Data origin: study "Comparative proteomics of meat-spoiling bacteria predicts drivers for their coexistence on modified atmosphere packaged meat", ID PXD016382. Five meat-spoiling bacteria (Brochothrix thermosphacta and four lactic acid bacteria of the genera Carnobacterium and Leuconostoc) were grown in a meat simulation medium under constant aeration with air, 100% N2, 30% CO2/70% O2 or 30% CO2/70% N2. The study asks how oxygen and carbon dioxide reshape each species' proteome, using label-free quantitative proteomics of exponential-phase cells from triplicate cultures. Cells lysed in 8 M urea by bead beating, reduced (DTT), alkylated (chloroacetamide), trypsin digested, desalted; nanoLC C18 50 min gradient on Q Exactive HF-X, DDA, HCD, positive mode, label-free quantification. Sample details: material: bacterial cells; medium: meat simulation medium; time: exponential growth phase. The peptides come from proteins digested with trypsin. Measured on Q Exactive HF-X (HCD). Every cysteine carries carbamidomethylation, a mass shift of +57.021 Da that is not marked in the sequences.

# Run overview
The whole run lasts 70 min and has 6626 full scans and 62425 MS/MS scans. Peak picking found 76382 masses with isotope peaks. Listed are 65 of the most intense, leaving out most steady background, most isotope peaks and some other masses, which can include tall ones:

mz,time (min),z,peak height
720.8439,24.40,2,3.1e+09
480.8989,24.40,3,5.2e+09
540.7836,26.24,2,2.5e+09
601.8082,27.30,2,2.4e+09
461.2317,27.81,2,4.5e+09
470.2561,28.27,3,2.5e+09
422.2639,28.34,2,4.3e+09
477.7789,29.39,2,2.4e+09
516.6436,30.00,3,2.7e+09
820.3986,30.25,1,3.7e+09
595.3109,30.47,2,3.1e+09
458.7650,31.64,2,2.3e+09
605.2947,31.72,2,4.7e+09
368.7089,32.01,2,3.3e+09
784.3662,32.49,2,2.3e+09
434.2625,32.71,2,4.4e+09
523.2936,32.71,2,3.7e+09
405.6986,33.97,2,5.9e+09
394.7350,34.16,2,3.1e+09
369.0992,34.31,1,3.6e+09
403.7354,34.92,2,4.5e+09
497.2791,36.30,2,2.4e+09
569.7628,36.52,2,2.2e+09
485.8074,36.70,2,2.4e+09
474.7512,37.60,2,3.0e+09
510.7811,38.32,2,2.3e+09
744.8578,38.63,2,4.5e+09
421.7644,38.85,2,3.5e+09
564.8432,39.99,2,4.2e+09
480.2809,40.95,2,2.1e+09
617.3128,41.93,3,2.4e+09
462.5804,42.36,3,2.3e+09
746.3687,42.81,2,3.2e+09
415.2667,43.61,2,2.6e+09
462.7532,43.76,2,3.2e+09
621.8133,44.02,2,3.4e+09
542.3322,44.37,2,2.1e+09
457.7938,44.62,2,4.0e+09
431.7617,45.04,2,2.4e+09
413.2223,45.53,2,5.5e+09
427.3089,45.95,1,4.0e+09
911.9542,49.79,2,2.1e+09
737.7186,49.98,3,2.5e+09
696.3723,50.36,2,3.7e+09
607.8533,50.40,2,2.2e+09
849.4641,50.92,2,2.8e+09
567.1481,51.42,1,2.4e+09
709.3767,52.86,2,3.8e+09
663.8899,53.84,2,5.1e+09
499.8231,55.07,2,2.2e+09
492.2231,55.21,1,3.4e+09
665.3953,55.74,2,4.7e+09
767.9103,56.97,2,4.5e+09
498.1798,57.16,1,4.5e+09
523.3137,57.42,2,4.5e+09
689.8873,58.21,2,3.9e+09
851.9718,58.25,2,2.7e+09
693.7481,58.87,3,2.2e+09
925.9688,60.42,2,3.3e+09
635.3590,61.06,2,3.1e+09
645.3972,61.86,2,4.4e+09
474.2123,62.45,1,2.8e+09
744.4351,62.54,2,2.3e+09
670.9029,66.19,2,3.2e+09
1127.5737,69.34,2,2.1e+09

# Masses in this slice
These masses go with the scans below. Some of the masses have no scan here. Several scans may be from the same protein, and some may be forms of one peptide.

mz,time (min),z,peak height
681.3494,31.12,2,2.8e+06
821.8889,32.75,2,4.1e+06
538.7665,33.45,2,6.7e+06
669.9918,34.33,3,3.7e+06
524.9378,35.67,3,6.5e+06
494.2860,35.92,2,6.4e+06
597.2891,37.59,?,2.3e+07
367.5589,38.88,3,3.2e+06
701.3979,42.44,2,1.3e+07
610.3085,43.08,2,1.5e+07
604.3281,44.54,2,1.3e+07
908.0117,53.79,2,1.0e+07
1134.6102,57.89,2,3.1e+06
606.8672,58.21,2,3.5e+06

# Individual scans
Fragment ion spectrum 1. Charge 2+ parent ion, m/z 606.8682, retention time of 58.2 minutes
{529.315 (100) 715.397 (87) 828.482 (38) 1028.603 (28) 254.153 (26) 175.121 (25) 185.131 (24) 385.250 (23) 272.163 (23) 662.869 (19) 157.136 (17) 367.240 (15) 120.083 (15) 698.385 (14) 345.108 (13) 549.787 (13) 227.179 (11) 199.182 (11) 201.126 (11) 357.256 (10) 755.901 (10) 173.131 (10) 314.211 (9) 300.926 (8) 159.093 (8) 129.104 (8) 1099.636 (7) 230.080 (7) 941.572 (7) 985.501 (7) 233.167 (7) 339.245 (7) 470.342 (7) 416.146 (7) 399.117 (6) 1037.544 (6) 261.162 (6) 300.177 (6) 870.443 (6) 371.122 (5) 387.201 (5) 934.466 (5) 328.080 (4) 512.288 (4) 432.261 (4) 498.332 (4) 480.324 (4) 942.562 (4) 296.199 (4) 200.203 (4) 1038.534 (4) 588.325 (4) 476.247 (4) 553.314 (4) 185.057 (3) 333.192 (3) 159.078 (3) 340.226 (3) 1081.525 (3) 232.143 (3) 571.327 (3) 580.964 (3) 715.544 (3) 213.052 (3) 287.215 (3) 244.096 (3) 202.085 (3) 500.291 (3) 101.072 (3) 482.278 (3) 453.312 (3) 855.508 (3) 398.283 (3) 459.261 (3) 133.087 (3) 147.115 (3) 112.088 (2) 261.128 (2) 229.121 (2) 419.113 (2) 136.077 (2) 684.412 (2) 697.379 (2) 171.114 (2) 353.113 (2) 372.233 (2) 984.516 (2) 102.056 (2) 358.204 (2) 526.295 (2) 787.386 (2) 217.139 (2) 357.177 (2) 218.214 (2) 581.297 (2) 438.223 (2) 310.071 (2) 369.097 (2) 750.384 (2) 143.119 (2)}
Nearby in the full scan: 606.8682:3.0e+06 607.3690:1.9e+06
ID: IASLLWPVTGR
Confidence in the match: confident
From: Alkaline phosphatase family protein (RAK27_01535, A0AAW9JXA8)
Annotation:
112.09 → immonium R-NH3
157.14 → a2
159.08 → int(AS)
159.09 → immonium W
173.13 → int(SL-CO)
175.12 → y1
185.13 → b2
199.18 → int(LL-CO)
201.13 → int(SL)
227.18 → int(LL)
232.14 → y2
254.15 → b3-H2O
272.16 → b3
296.20 → int(SLL-H2O)
300.18 → int(LW)
314.21 → int(SLL)
333.19 → y3
357.26 → a4
358.20 → y6 2+
367.24 → b4-H2O
385.25 → b4
432.26 → y4
470.34 → a5
480.32 → b5-H2O
498.33 → b5
500.29 → int(SLLW)
512.29 → y5-NH3
529.32 → y5
684.41 → b6
697.38 → y6-H2O
715.40 → y6
828.48 → y7
941.57 → y8
1028.60 → y9
1099.64 → y10

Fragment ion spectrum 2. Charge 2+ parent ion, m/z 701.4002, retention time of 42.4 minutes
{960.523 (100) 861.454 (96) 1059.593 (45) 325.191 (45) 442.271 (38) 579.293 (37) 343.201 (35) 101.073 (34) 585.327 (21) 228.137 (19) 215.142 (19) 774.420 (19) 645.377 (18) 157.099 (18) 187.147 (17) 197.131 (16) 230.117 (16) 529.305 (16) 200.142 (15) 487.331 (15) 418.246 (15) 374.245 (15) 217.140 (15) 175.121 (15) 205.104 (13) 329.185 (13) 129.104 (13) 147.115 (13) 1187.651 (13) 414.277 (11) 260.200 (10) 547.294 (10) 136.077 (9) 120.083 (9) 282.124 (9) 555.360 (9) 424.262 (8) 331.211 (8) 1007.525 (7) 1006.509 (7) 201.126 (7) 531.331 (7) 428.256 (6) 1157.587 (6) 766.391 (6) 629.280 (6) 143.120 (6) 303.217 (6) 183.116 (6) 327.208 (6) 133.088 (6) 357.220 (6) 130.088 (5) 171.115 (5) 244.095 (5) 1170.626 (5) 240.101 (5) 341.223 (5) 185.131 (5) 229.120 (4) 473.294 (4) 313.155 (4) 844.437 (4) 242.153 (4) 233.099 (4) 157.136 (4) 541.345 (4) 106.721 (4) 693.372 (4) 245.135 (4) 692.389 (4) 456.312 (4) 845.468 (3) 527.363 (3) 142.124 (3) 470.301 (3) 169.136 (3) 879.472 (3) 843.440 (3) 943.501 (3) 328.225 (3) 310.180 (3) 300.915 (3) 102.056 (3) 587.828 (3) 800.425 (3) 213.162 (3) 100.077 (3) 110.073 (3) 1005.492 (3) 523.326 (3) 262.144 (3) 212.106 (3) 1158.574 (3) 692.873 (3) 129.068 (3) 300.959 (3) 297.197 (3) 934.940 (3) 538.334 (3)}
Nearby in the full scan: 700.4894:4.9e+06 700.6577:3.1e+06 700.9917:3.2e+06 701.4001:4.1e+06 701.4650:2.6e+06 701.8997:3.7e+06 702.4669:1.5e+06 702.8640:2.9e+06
ID: LTQVVSENLSGVR
Confidence in the match: confident
From: ABC transporter ATP-binding protein (RAK27_02765, A0AAW9K1C2)
Annotation:
101.07 → immonium Q
102.06 → immonium E
129.10 → int(GV-CO)
157.10 → int(GV)
175.12 → y1
183.12 → int(LS-H2O)
187.15 → a2
197.13 → b2-H2O
200.14 → int(QV-CO)
201.13 → int(LS)
212.11 → int(TQ-H2O)
215.14 → b2
228.14 → int(QV)
230.12 → int(TQ)
244.10 → int(EN)
325.19 → b3-H2O
327.21 → int(QVV)
329.19 → int(TQV)
331.21 → y3
343.20 → b3
357.22 → int(LSGV)
414.28 → a4
418.25 → y4
424.26 → b4-H2O
428.26 → int(TQVV)
442.27 → b4
523.33 → b5-H2O
531.33 → y5
541.35 → b5
585.33 → y11-H2O 2+
645.38 → y6
692.39 → precursor-H2O 2+
774.42 → y7
843.44 → y8-H2O
861.45 → y8
943.50 → y9-NH3
960.52 → y9
1059.59 → y10
1170.63 → y11-NH3
1187.65 → y11

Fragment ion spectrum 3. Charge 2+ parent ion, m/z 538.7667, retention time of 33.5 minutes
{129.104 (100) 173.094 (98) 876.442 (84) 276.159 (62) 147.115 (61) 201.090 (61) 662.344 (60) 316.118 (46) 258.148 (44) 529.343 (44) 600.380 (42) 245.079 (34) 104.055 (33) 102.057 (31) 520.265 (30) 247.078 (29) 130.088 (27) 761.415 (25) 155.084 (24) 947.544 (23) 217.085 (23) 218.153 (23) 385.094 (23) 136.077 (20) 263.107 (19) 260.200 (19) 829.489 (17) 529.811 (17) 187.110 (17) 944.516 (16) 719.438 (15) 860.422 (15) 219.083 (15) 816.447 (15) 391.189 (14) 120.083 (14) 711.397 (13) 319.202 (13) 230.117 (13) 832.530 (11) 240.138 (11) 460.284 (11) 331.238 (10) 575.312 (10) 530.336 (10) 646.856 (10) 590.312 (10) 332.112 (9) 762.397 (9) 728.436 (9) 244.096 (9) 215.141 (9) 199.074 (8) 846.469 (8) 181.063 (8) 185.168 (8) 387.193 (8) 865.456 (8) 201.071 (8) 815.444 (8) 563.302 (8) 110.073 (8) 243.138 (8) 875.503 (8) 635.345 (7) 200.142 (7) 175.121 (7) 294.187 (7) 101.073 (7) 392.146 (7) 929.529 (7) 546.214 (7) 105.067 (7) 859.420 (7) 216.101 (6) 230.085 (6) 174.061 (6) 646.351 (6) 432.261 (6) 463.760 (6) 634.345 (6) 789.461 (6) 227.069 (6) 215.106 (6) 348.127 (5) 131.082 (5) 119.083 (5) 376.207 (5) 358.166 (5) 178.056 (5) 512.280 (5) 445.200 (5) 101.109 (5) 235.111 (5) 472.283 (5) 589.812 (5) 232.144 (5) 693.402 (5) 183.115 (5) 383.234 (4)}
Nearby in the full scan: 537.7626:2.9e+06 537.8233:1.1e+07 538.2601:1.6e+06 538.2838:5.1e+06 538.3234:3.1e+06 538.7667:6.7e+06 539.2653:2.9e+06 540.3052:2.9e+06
ID: AEDVSDELAK
Confidence in the match: confident
From: ABC transporter ATP-binding protein (RAK27_02765, A0AAW9K1C2)
Annotation:
101.11 → immonium K
102.06 → immonium E
129.10 → y1-H2O
130.09 → y1-NH3
147.12 → y1
173.09 → a2
200.14 → y2-H2O
201.09 → b2
218.15 → y2
316.12 → b3
331.24 → y3
332.11 → int(SDE)
358.17 → int(DEL)
445.20 → int(SDEL)
460.28 → y4
575.31 → y5
662.34 → y6
761.42 → y7
859.42 → y8-NH3
876.44 → y8
Probably mixed in: MDTQAPLTAK, charge 2, m/z 538.28; its peaks: b2 247.08, y3 319.20, b3 348.13, y5 529.34, y6 600.38, y7 728.44, y8 829.49, y9 944.52

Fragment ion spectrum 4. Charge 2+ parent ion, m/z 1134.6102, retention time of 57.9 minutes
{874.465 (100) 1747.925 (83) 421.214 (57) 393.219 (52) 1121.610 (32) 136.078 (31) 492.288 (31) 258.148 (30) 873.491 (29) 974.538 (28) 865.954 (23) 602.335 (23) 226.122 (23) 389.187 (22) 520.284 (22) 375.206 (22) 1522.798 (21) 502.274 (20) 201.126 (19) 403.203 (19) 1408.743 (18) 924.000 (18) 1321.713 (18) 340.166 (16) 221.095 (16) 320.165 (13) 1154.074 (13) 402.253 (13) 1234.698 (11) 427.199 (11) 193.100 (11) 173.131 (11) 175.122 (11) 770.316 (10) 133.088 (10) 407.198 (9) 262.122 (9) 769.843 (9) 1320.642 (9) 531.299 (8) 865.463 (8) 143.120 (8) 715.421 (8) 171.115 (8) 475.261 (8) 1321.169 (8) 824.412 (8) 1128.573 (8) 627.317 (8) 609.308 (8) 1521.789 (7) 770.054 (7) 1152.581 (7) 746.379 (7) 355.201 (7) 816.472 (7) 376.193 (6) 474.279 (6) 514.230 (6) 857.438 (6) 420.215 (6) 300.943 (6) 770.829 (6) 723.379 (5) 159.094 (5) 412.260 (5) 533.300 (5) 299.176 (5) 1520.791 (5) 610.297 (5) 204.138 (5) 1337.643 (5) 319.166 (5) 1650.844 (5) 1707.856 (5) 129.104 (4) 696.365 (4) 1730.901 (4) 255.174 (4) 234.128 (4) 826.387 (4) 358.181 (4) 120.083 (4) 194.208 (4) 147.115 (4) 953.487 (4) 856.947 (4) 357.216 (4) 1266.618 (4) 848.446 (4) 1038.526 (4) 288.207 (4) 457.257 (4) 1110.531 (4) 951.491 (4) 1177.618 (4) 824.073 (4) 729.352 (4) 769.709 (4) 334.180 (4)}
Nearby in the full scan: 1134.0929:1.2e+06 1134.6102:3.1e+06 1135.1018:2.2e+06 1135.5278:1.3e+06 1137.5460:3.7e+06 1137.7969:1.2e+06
ID: SIGYVPQNSSLFTGTIAENLR via the M+1 peak
Confidence in the match: confident
From: ABC transporter ATP-binding protein (RAK27_02765, A0AAW9K1C2)
Annotation:
120.08 → immonium F
136.08 → immonium Y
143.12 → int(IG-CO)
171.12 → int(IG)
173.13 → a2
175.12 → y1
193.10 → int(GY-CO)
201.13 → b2
221.10 → int(GY)
226.12 → int(PQ)
258.15 → b3
288.21 → y2
320.17 → int(GYV)
334.18 → int(IGY)
340.17 → int(PQN)
393.22 → a4
402.25 → y3
403.20 → b4-H2O
407.20 → int(FTGT)
421.21 → b4
427.20 → int(PQNS)
492.29 → a5
502.27 → b5-H2O
514.23 → int(PQNSS)
520.28 → b5
531.30 → y4
602.34 → y5
627.32 → int(PQNSSL)
696.37 → y13-NH3 2+
715.42 → y6
816.47 → y7
865.46 → y16-H2O 2+
865.95 → y16-NH3 2+
873.49 → y8
874.47 → y16 2+
924.00 → y17 2+
974.54 → y9
1121.61 → y10
1234.70 → y11
1522.80 → y14
1730.90 → y16-NH3
1747.93 → y16

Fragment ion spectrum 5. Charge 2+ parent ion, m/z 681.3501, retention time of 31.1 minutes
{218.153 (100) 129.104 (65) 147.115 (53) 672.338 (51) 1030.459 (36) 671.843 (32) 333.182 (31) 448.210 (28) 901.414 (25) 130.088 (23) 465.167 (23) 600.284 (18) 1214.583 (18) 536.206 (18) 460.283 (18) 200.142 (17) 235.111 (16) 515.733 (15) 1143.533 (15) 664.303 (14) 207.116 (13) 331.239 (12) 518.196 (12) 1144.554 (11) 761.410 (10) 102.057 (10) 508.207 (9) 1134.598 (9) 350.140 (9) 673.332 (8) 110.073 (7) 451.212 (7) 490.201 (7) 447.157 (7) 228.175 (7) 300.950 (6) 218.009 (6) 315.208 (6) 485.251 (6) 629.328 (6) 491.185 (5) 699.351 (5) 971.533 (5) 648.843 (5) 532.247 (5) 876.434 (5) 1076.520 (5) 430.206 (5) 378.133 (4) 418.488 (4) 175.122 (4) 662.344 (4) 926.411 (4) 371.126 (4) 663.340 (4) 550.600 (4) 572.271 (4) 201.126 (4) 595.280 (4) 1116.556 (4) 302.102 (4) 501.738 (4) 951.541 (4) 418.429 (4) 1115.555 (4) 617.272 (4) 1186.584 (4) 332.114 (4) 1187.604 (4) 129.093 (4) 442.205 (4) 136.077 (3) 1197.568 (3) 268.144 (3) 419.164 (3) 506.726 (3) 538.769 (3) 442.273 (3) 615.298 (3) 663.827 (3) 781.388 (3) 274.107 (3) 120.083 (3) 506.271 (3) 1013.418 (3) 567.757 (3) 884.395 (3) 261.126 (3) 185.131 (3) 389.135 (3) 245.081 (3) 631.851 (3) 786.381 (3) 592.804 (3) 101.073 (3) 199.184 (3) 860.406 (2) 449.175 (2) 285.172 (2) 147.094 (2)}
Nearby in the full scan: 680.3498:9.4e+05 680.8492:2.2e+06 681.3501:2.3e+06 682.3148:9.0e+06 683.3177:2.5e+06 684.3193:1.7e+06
ID: QRAEDVSDELAK via the M+1 peak
Confidence in the match: confident
From: ABC transporter ATP-binding protein (RAK27_02765, A0AAW9K1C2)
Annotation:
101.07 → a1
102.06 → immonium E
129.10 → y1-H2O
130.09 → y1-NH3
147.12 → y1
185.13 → int(LA)
200.14 → y2-H2O
201.13 → y2-NH3
218.15 → y2
245.08 → int(ED)
268.14 → b2-NH3
285.17 → b2
331.24 → y3
332.11 → int(SDE)
430.21 → y8-NH3 2+
442.21 → b8-H2O 2+
442.27 → y4-H2O
451.21 → b8 2+
460.28 → y4
485.25 → b4
506.73 → b9-H2O 2+
515.73 → b9 2+
538.77 → y10 2+
572.27 → b10 2+
600.28 → b5
662.34 → y6
671.84 → precursor-H2O 2+
672.34 → precursor-NH3 2+
699.35 → b6
761.41 → y7
786.38 → b7
876.43 → y8
884.40 → b8-NH3
901.41 → b8
1013.42 → b9-NH3
1030.46 → b9
1076.52 → y10
1115.56 → a10
1116.56 → a10 isotope
1143.53 → b10
1186.58 → a11
1197.57 → b11-NH3
1214.58 → b11

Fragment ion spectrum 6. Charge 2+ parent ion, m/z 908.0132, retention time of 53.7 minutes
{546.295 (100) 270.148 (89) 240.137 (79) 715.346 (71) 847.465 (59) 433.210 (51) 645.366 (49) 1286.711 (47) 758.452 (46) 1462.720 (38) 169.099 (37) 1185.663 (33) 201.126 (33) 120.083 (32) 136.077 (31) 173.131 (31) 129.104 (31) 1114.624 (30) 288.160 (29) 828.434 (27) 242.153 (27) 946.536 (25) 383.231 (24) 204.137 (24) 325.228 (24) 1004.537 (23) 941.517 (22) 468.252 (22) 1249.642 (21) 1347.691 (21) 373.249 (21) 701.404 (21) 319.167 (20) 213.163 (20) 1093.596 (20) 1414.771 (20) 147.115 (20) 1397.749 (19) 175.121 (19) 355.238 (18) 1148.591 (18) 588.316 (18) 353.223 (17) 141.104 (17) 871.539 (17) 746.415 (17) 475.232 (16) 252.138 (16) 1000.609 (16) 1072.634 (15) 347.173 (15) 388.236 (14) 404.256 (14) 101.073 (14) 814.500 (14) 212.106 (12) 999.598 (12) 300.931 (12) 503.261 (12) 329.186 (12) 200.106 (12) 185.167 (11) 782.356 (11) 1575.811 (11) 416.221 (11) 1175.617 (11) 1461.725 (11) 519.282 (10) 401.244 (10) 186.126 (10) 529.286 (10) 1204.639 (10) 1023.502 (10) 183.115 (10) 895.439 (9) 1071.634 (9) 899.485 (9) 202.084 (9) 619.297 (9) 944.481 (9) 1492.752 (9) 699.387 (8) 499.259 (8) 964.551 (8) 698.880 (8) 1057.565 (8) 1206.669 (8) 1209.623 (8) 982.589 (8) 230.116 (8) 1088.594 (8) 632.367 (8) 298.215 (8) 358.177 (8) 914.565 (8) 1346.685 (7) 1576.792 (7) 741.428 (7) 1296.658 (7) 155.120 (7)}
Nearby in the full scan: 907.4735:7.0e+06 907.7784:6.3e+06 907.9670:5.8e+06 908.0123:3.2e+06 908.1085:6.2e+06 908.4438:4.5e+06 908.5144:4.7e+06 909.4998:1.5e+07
ID: ISSIQTADQILVLNDGK
Confidence in the match: confident
From: ABC transporter ATP-binding protein (RAK27_02765, A0AAW9K1C2)
Annotation:
101.07 → immonium Q
129.10 → y1-H2O
147.12 → y1
173.13 → a2
183.12 → b2-H2O
186.13 → y2-H2O
201.13 → b2
204.14 → y2
270.15 → b3-H2O
288.16 → b3
319.17 → y3
329.19 → int(SIQ)
355.24 → int(QIL)
373.25 → a4
383.23 → b4-H2O
401.24 → b4
416.22 → int(SSIQ)
433.21 → y4
546.30 → y5
645.37 → y6
698.88 → y13-H2O 2+
699.39 → y13-H2O 2+ isotope
741.43 → y7-NH3
758.45 → y7
871.54 → y8
944.48 → b9
999.60 → y9
1057.57 → b10
1114.62 → y10
1185.66 → y11
1286.71 → y12
1397.75 → y13-NH3
1414.77 → y13

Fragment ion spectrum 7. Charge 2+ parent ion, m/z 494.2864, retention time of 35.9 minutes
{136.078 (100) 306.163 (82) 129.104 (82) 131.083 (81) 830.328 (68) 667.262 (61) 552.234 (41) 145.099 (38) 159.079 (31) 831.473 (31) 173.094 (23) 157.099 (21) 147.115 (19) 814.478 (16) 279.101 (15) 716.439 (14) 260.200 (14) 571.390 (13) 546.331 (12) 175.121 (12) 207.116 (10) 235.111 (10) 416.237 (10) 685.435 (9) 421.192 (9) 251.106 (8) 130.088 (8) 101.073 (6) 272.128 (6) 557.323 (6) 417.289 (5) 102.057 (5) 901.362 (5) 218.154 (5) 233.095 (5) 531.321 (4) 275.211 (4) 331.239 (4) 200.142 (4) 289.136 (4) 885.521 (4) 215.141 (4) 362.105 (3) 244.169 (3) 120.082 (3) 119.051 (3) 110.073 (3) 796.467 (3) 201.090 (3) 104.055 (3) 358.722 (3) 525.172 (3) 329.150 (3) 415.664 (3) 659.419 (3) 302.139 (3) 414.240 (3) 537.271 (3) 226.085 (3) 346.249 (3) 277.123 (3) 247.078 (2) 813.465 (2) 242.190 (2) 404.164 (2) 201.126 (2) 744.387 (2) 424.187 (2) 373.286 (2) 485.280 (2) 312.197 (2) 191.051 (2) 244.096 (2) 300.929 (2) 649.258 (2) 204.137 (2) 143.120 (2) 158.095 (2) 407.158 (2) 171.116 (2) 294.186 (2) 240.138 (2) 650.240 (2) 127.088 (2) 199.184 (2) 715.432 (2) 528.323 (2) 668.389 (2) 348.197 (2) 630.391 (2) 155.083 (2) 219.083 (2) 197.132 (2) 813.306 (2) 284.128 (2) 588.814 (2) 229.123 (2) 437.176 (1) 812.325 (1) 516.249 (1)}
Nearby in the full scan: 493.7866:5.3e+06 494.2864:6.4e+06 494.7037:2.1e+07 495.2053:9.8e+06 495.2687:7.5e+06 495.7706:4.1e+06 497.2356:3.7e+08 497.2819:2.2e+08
ID: TAENPTLLK via the M+1 peak
Confidence in the match: fairly confident
From: Alkaline phosphatase family protein (RAK27_01535, A0AAW9JXA8)
Annotation:
102.06 → immonium E
129.10 → y1-H2O
130.09 → y1-NH3
145.10 → a2
147.12 → y1
155.08 → b2-H2O
173.09 → b2
242.19 → y2-H2O
260.20 → y2
284.13 → b3-H2O
302.14 → b3
373.29 → y3
571.39 → y5
685.44 → y6
796.47 → y7-H2O
814.48 → y7
885.52 → y8

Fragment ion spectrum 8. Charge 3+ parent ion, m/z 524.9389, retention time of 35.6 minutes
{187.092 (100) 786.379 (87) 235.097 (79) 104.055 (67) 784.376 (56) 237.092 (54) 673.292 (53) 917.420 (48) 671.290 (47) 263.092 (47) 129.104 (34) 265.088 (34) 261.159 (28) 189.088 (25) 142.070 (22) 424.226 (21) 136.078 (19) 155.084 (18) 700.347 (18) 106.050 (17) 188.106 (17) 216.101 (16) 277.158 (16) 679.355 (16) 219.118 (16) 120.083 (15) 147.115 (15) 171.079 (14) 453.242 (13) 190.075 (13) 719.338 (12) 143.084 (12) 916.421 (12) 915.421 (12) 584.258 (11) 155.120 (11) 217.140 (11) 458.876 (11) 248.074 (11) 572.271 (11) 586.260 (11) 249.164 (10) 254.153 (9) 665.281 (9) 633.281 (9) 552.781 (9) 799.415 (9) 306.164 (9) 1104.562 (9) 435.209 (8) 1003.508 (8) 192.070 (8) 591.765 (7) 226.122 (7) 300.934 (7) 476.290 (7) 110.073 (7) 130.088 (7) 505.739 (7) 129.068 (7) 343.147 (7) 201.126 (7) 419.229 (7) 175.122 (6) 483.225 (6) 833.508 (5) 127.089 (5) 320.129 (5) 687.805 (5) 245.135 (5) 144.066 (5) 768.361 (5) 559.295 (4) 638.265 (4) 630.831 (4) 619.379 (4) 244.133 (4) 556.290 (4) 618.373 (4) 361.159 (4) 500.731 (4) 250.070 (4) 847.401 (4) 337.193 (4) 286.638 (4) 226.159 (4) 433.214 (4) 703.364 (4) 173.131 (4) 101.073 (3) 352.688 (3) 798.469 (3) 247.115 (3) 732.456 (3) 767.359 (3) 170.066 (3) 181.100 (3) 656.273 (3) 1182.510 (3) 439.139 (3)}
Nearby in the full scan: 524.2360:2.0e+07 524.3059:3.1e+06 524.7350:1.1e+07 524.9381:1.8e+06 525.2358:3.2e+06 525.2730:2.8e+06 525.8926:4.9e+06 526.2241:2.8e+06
ID: unidentified

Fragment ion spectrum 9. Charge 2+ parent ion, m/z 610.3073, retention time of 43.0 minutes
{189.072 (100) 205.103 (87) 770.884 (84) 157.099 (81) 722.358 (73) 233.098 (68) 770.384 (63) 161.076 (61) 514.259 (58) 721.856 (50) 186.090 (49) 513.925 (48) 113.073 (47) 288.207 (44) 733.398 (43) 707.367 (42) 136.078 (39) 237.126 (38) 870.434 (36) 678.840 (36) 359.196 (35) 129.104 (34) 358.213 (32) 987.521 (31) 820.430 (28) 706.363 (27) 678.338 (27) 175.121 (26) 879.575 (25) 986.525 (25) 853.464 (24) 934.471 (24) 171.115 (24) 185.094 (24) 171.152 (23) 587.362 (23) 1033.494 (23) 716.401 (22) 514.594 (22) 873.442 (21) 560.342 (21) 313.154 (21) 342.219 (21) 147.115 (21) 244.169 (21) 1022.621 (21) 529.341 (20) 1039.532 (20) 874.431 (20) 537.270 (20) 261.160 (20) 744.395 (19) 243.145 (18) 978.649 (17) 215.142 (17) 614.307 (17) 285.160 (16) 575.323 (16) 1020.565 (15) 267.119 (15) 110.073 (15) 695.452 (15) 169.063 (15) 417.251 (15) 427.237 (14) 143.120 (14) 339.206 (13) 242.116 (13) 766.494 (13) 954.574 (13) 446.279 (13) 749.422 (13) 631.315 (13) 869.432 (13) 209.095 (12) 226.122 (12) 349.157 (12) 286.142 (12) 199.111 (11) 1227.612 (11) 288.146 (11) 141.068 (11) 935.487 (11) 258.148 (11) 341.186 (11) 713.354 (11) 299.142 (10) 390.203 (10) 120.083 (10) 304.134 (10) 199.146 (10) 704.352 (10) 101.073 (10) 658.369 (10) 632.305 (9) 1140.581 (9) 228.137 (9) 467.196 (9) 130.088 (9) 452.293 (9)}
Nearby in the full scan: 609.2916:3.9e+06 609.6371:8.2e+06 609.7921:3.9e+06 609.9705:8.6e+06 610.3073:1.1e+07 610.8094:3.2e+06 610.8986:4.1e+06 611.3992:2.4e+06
ID: DGLNSPVFEGGK
Confidence in the match: fairly confident
From: ABC transporter ATP-binding protein (RAK27_02765, A0AAW9K1C2)
Annotation:
120.08 → immonium F
129.10 → y1-H2O
130.09 → y1-NH3
147.12 → y1
258.15 → a3
261.16 → y3
286.14 → b3
390.20 → y4
537.27 → y5
733.40 → y7
820.43 → y8
934.47 → y9
Probably mixed in: GMVPSGASTGEHEAVELR, charge 3, m/z 609.64; its peaks: y1 175.12, b2 189.07, y2 288.21, y3 417.25, y5 587.36, y6 716.40, y7 853.46, y9 1039.53, y10 1140.58, y11 1227.61

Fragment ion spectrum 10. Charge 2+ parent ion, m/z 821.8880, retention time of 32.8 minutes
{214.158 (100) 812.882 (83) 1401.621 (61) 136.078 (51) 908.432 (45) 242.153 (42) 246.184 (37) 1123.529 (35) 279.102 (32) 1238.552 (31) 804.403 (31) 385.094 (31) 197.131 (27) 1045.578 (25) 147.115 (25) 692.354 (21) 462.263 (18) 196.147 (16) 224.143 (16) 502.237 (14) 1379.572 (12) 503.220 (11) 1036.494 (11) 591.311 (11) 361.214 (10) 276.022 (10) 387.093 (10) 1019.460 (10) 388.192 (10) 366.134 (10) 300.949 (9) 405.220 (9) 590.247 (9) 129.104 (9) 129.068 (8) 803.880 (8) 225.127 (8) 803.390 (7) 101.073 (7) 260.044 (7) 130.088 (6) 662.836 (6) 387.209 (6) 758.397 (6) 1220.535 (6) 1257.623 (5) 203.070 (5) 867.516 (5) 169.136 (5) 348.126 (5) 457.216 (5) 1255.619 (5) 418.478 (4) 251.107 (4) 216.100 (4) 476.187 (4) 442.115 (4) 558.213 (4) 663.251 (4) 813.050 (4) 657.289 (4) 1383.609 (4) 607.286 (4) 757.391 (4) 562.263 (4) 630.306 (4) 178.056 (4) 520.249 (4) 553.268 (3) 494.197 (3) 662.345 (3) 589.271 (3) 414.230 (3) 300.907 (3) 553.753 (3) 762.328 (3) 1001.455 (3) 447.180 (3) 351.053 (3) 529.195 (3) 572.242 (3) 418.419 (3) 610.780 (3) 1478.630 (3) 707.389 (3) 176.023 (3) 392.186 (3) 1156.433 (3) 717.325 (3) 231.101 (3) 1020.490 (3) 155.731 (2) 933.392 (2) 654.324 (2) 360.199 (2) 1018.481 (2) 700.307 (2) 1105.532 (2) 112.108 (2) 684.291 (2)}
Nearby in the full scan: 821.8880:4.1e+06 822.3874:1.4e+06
ID: QIYDSQSETETDVK
Confidence in the match: confident
From: ABC transporter ATP-binding protein (RAK27_02765, A0AAW9K1C2)
Annotation:
101.07 → a1
129.10 → y1-H2O
130.09 → y1-NH3
136.08 → immonium Y
147.12 → y1
203.07 → int(DS)
214.16 → a2
216.10 → int(SQ)
224.14 → b2-H2O
225.13 → b2-NH3
231.10 → int(ET)
242.15 → b2
246.18 → y2
251.11 → int(YD-CO)
279.10 → int(YD)
348.13 → int(YDS-H2O)
361.21 → y3
366.13 → int(YDS)
387.21 → b3-H2O
388.19 → b3-NH3
392.19 → int(IYD)
405.22 → b3
447.18 → int(SETE)
462.26 → y4
494.20 → int(YDSQ)
502.24 → b4-H2O
503.22 → b4-NH3
520.25 → b4
553.27 → y10-H2O 2+
553.75 → y10-NH3 2+
562.26 → y10 2+
589.27 → b5-H2O
590.25 → b5-NH3
591.31 → y5
607.29 → b5
610.78 → y11-H2O 2+
692.35 → y6
717.33 → b6-H2O
803.39 → y7-H2O
812.88 → precursor-H2O 2+
908.43 → y8
1018.48 → y9-H2O
1019.46 → y9-NH3
1036.49 → y9
1123.53 → y10
1220.54 → y11-H2O
1238.55 → y11
1379.57 → b12-H2O
1383.61 → y12-H2O
1401.62 → y12
1478.63 → b13-H2O

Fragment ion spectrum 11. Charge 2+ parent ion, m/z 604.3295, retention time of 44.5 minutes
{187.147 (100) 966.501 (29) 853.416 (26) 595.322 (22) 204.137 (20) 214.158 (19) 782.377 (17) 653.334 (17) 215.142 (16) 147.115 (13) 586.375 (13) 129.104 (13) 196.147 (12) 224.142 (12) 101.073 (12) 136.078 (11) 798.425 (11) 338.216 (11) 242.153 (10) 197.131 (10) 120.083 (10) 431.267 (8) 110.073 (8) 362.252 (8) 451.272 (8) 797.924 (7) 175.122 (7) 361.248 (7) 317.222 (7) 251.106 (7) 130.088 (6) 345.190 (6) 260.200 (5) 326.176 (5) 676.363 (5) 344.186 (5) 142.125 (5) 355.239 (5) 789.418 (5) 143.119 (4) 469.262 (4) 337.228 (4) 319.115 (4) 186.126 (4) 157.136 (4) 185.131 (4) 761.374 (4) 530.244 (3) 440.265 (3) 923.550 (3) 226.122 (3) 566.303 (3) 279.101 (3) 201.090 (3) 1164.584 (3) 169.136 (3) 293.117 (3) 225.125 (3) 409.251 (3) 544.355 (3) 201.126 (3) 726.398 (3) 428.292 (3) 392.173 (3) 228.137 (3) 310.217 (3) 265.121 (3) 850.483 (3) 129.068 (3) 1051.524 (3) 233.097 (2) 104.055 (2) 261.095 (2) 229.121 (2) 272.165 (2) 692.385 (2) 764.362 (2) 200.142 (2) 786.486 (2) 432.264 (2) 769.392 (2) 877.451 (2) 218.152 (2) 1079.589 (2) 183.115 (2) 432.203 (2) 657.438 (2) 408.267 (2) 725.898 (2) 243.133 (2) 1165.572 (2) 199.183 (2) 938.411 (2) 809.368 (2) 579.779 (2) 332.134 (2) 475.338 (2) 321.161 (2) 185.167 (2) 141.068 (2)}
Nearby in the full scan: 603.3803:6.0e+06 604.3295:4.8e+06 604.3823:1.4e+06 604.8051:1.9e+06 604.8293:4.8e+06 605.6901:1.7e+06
ID: QLLAESDIYR
Confidence in the match: confident
From: ABC transporter ATP-binding protein (RAK27_02765, A0AAW9K1C2)
Annotation:
101.07 → a1
136.08 → immonium Y
175.12 → y1
214.16 → a2
224.14 → b2-H2O
225.13 → b2-NH3
242.15 → b2
321.16 → y2-NH3
337.23 → b3-H2O
338.22 → b3-NH3
355.24 → b3
408.27 → b4-H2O
409.25 → b4-NH3
451.27 → y3
566.30 → y4
595.32 → precursor-H2O 2+
653.33 → y5
764.36 → y6-H2O
782.38 → y6
853.42 → y7
966.50 → y8
1079.59 → y9

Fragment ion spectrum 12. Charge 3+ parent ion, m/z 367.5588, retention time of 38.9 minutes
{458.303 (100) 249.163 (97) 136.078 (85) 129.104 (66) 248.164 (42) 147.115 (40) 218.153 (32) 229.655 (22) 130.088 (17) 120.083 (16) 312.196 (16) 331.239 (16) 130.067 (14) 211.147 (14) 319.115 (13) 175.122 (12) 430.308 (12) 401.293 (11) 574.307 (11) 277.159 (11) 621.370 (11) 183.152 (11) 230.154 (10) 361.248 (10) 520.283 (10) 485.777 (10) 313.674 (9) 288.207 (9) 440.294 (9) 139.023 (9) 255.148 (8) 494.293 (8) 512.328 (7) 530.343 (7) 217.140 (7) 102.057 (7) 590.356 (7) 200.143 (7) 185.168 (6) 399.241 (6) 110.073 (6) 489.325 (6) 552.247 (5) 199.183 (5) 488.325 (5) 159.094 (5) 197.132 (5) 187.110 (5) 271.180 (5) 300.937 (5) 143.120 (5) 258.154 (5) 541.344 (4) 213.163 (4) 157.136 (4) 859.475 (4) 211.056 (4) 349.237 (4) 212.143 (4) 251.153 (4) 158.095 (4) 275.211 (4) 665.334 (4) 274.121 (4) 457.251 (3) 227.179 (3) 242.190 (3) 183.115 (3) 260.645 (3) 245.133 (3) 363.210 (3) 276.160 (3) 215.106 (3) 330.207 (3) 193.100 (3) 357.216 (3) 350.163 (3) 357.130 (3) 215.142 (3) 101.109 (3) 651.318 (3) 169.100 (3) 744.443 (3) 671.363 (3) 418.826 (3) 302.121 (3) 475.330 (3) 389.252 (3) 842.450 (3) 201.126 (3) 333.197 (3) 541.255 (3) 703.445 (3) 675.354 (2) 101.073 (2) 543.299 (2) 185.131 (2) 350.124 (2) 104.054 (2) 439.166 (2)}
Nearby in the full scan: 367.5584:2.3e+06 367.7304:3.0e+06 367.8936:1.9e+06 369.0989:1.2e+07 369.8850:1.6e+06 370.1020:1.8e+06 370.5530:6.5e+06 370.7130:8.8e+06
ID: IKDWQVIAK
Confidence in the match: confident
From: Alkaline phosphatase family protein (RAK27_01535, A0AAW9JXA8)
Annotation:
101.07 → immonium Q
101.11 → immonium K
129.10 → y1-H2O
130.09 → y1-NH3
147.12 → y1
159.09 → immonium W
200.14 → y2-H2O
201.13 → y2-NH3
218.15 → y2
242.19 → b2
331.24 → y3
357.22 → b3
430.31 → y4
485.78 → y8-NH3 2+
494.29 → y8 2+
541.34 → y5-NH3
543.30 → b4
671.36 → b5
744.44 → y6
842.45 → y7-NH3
859.48 → y7

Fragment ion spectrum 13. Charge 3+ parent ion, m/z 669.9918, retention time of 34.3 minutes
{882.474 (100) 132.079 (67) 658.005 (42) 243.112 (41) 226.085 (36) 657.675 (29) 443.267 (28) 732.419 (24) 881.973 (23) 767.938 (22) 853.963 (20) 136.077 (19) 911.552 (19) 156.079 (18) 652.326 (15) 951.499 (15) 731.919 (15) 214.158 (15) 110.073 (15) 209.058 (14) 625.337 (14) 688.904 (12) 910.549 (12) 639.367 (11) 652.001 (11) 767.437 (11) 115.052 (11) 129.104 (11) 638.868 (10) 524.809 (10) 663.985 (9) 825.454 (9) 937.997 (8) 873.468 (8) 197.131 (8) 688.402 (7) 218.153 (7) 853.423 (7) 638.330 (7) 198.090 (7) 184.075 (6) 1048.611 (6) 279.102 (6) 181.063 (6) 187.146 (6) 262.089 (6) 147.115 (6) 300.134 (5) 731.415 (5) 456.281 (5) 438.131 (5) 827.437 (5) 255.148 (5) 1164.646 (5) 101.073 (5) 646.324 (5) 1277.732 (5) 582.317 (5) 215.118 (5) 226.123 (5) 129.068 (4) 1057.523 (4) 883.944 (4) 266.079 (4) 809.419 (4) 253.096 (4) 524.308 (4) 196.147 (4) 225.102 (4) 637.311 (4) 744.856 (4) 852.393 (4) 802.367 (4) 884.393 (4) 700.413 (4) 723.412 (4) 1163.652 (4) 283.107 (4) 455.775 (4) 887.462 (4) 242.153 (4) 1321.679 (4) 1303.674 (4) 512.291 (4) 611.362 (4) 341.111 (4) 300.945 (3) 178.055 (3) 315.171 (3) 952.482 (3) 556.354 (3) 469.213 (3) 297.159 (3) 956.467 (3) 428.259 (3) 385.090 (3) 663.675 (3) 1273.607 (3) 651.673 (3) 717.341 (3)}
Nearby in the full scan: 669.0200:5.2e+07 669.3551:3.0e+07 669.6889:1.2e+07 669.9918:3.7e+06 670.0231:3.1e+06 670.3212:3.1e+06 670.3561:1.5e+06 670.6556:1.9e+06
Relative to scan 10, this peptide measures about 365.19 Da heavier. Recurring here: that scan's b2. Shifted by that mass, divided by the ion's charge: that scan's y2 to 611.36 (y5 here), y4 to 827.44 (y7 here), y6 to 1057.52 (y9 here), y8 to 1273.61 (y11 here), y10 2+ to 744.86 (y13 2+ here).
ID: QIYDSQSETETDVKEVH
Confidence in the match: fairly confident
From: ABC transporter ATP-binding protein (RAK27_02765, A0AAW9K1C2)
Annotation:
101.07 → a1
110.07 → immonium H
136.08 → immonium Y
156.08 → y1
214.16 → a2
242.15 → b2
255.15 → y2
512.29 → y4
611.36 → y5
637.31 → y11 2+
663.99 → precursor-H2O 3+
744.86 → y13 2+
802.37 → y14 2+
809.42 → y7-H2O
827.44 → y7
1057.52 → y9
1273.61 → y11
Probably mixed in: NQGGDASVIDHPEKLPQAK, charge 3, m/z 668.68; its peaks: y1 147.12, y2 218.15, b2 243.11, b3 300.13, y4 443.27, y5 556.35, y8 910.55

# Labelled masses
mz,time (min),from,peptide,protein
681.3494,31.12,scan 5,QRAEDVSDELAK via the M+1 peak,ABC transporter ATP-binding protein (A0AAW9K1C2)
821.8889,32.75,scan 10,QIYDSQSETETDVK,ABC transporter ATP-binding protein (A0AAW9K1C2)
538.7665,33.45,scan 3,AEDVSDELAK,ABC transporter ATP-binding protein (A0AAW9K1C2)
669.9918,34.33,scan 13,QIYDSQSETETDVKEVH,ABC transporter ATP-binding protein (A0AAW9K1C2)
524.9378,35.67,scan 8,unknown,-
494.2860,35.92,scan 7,TAENPTLLK via the M+1 peak,Alkaline phosphatase family protein (A0AAW9JXA8)
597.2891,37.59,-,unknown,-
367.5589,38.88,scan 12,IKDWQVIAK,Alkaline phosphatase family protein (A0AAW9JXA8)
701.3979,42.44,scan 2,LTQVVSENLSGVR,ABC transporter ATP-binding protein (A0AAW9K1C2)
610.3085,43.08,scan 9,DGLNSPVFEGGK,ABC transporter ATP-binding protein (A0AAW9K1C2)
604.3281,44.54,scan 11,QLLAESDIYR,ABC transporter ATP-binding protein (A0AAW9K1C2)
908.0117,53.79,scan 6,ISSIQTADQILVLNDGK,ABC transporter ATP-binding protein (A0AAW9K1C2)
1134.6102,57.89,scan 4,SIGYVPQNSSLFTGTIAENLR via the M+1 peak,ABC transporter ATP-binding protein (A0AAW9K1C2)
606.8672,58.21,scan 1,IASLLWPVTGR,Alkaline phosphatase family protein (A0AAW9JXA8)

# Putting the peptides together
- Scans 1, 7 and 12: 3 peptides of Alkaline phosphatase family protein (RAK27_01535, A0AAW9JXA8). These scans cover residues 105-115, 272-280 and 352-360 of its 426 residues.
- Scans 2, 3, 4, 5, 6, 9, 10, 11 and 13: 9 peptides of ABC transporter ATP-binding protein (RAK27_02765, A0AAW9K1C2). These scans cover residues 191-203, 216-227, 410-430, 459-470, 530-546 and 555-581 of its 581 residues.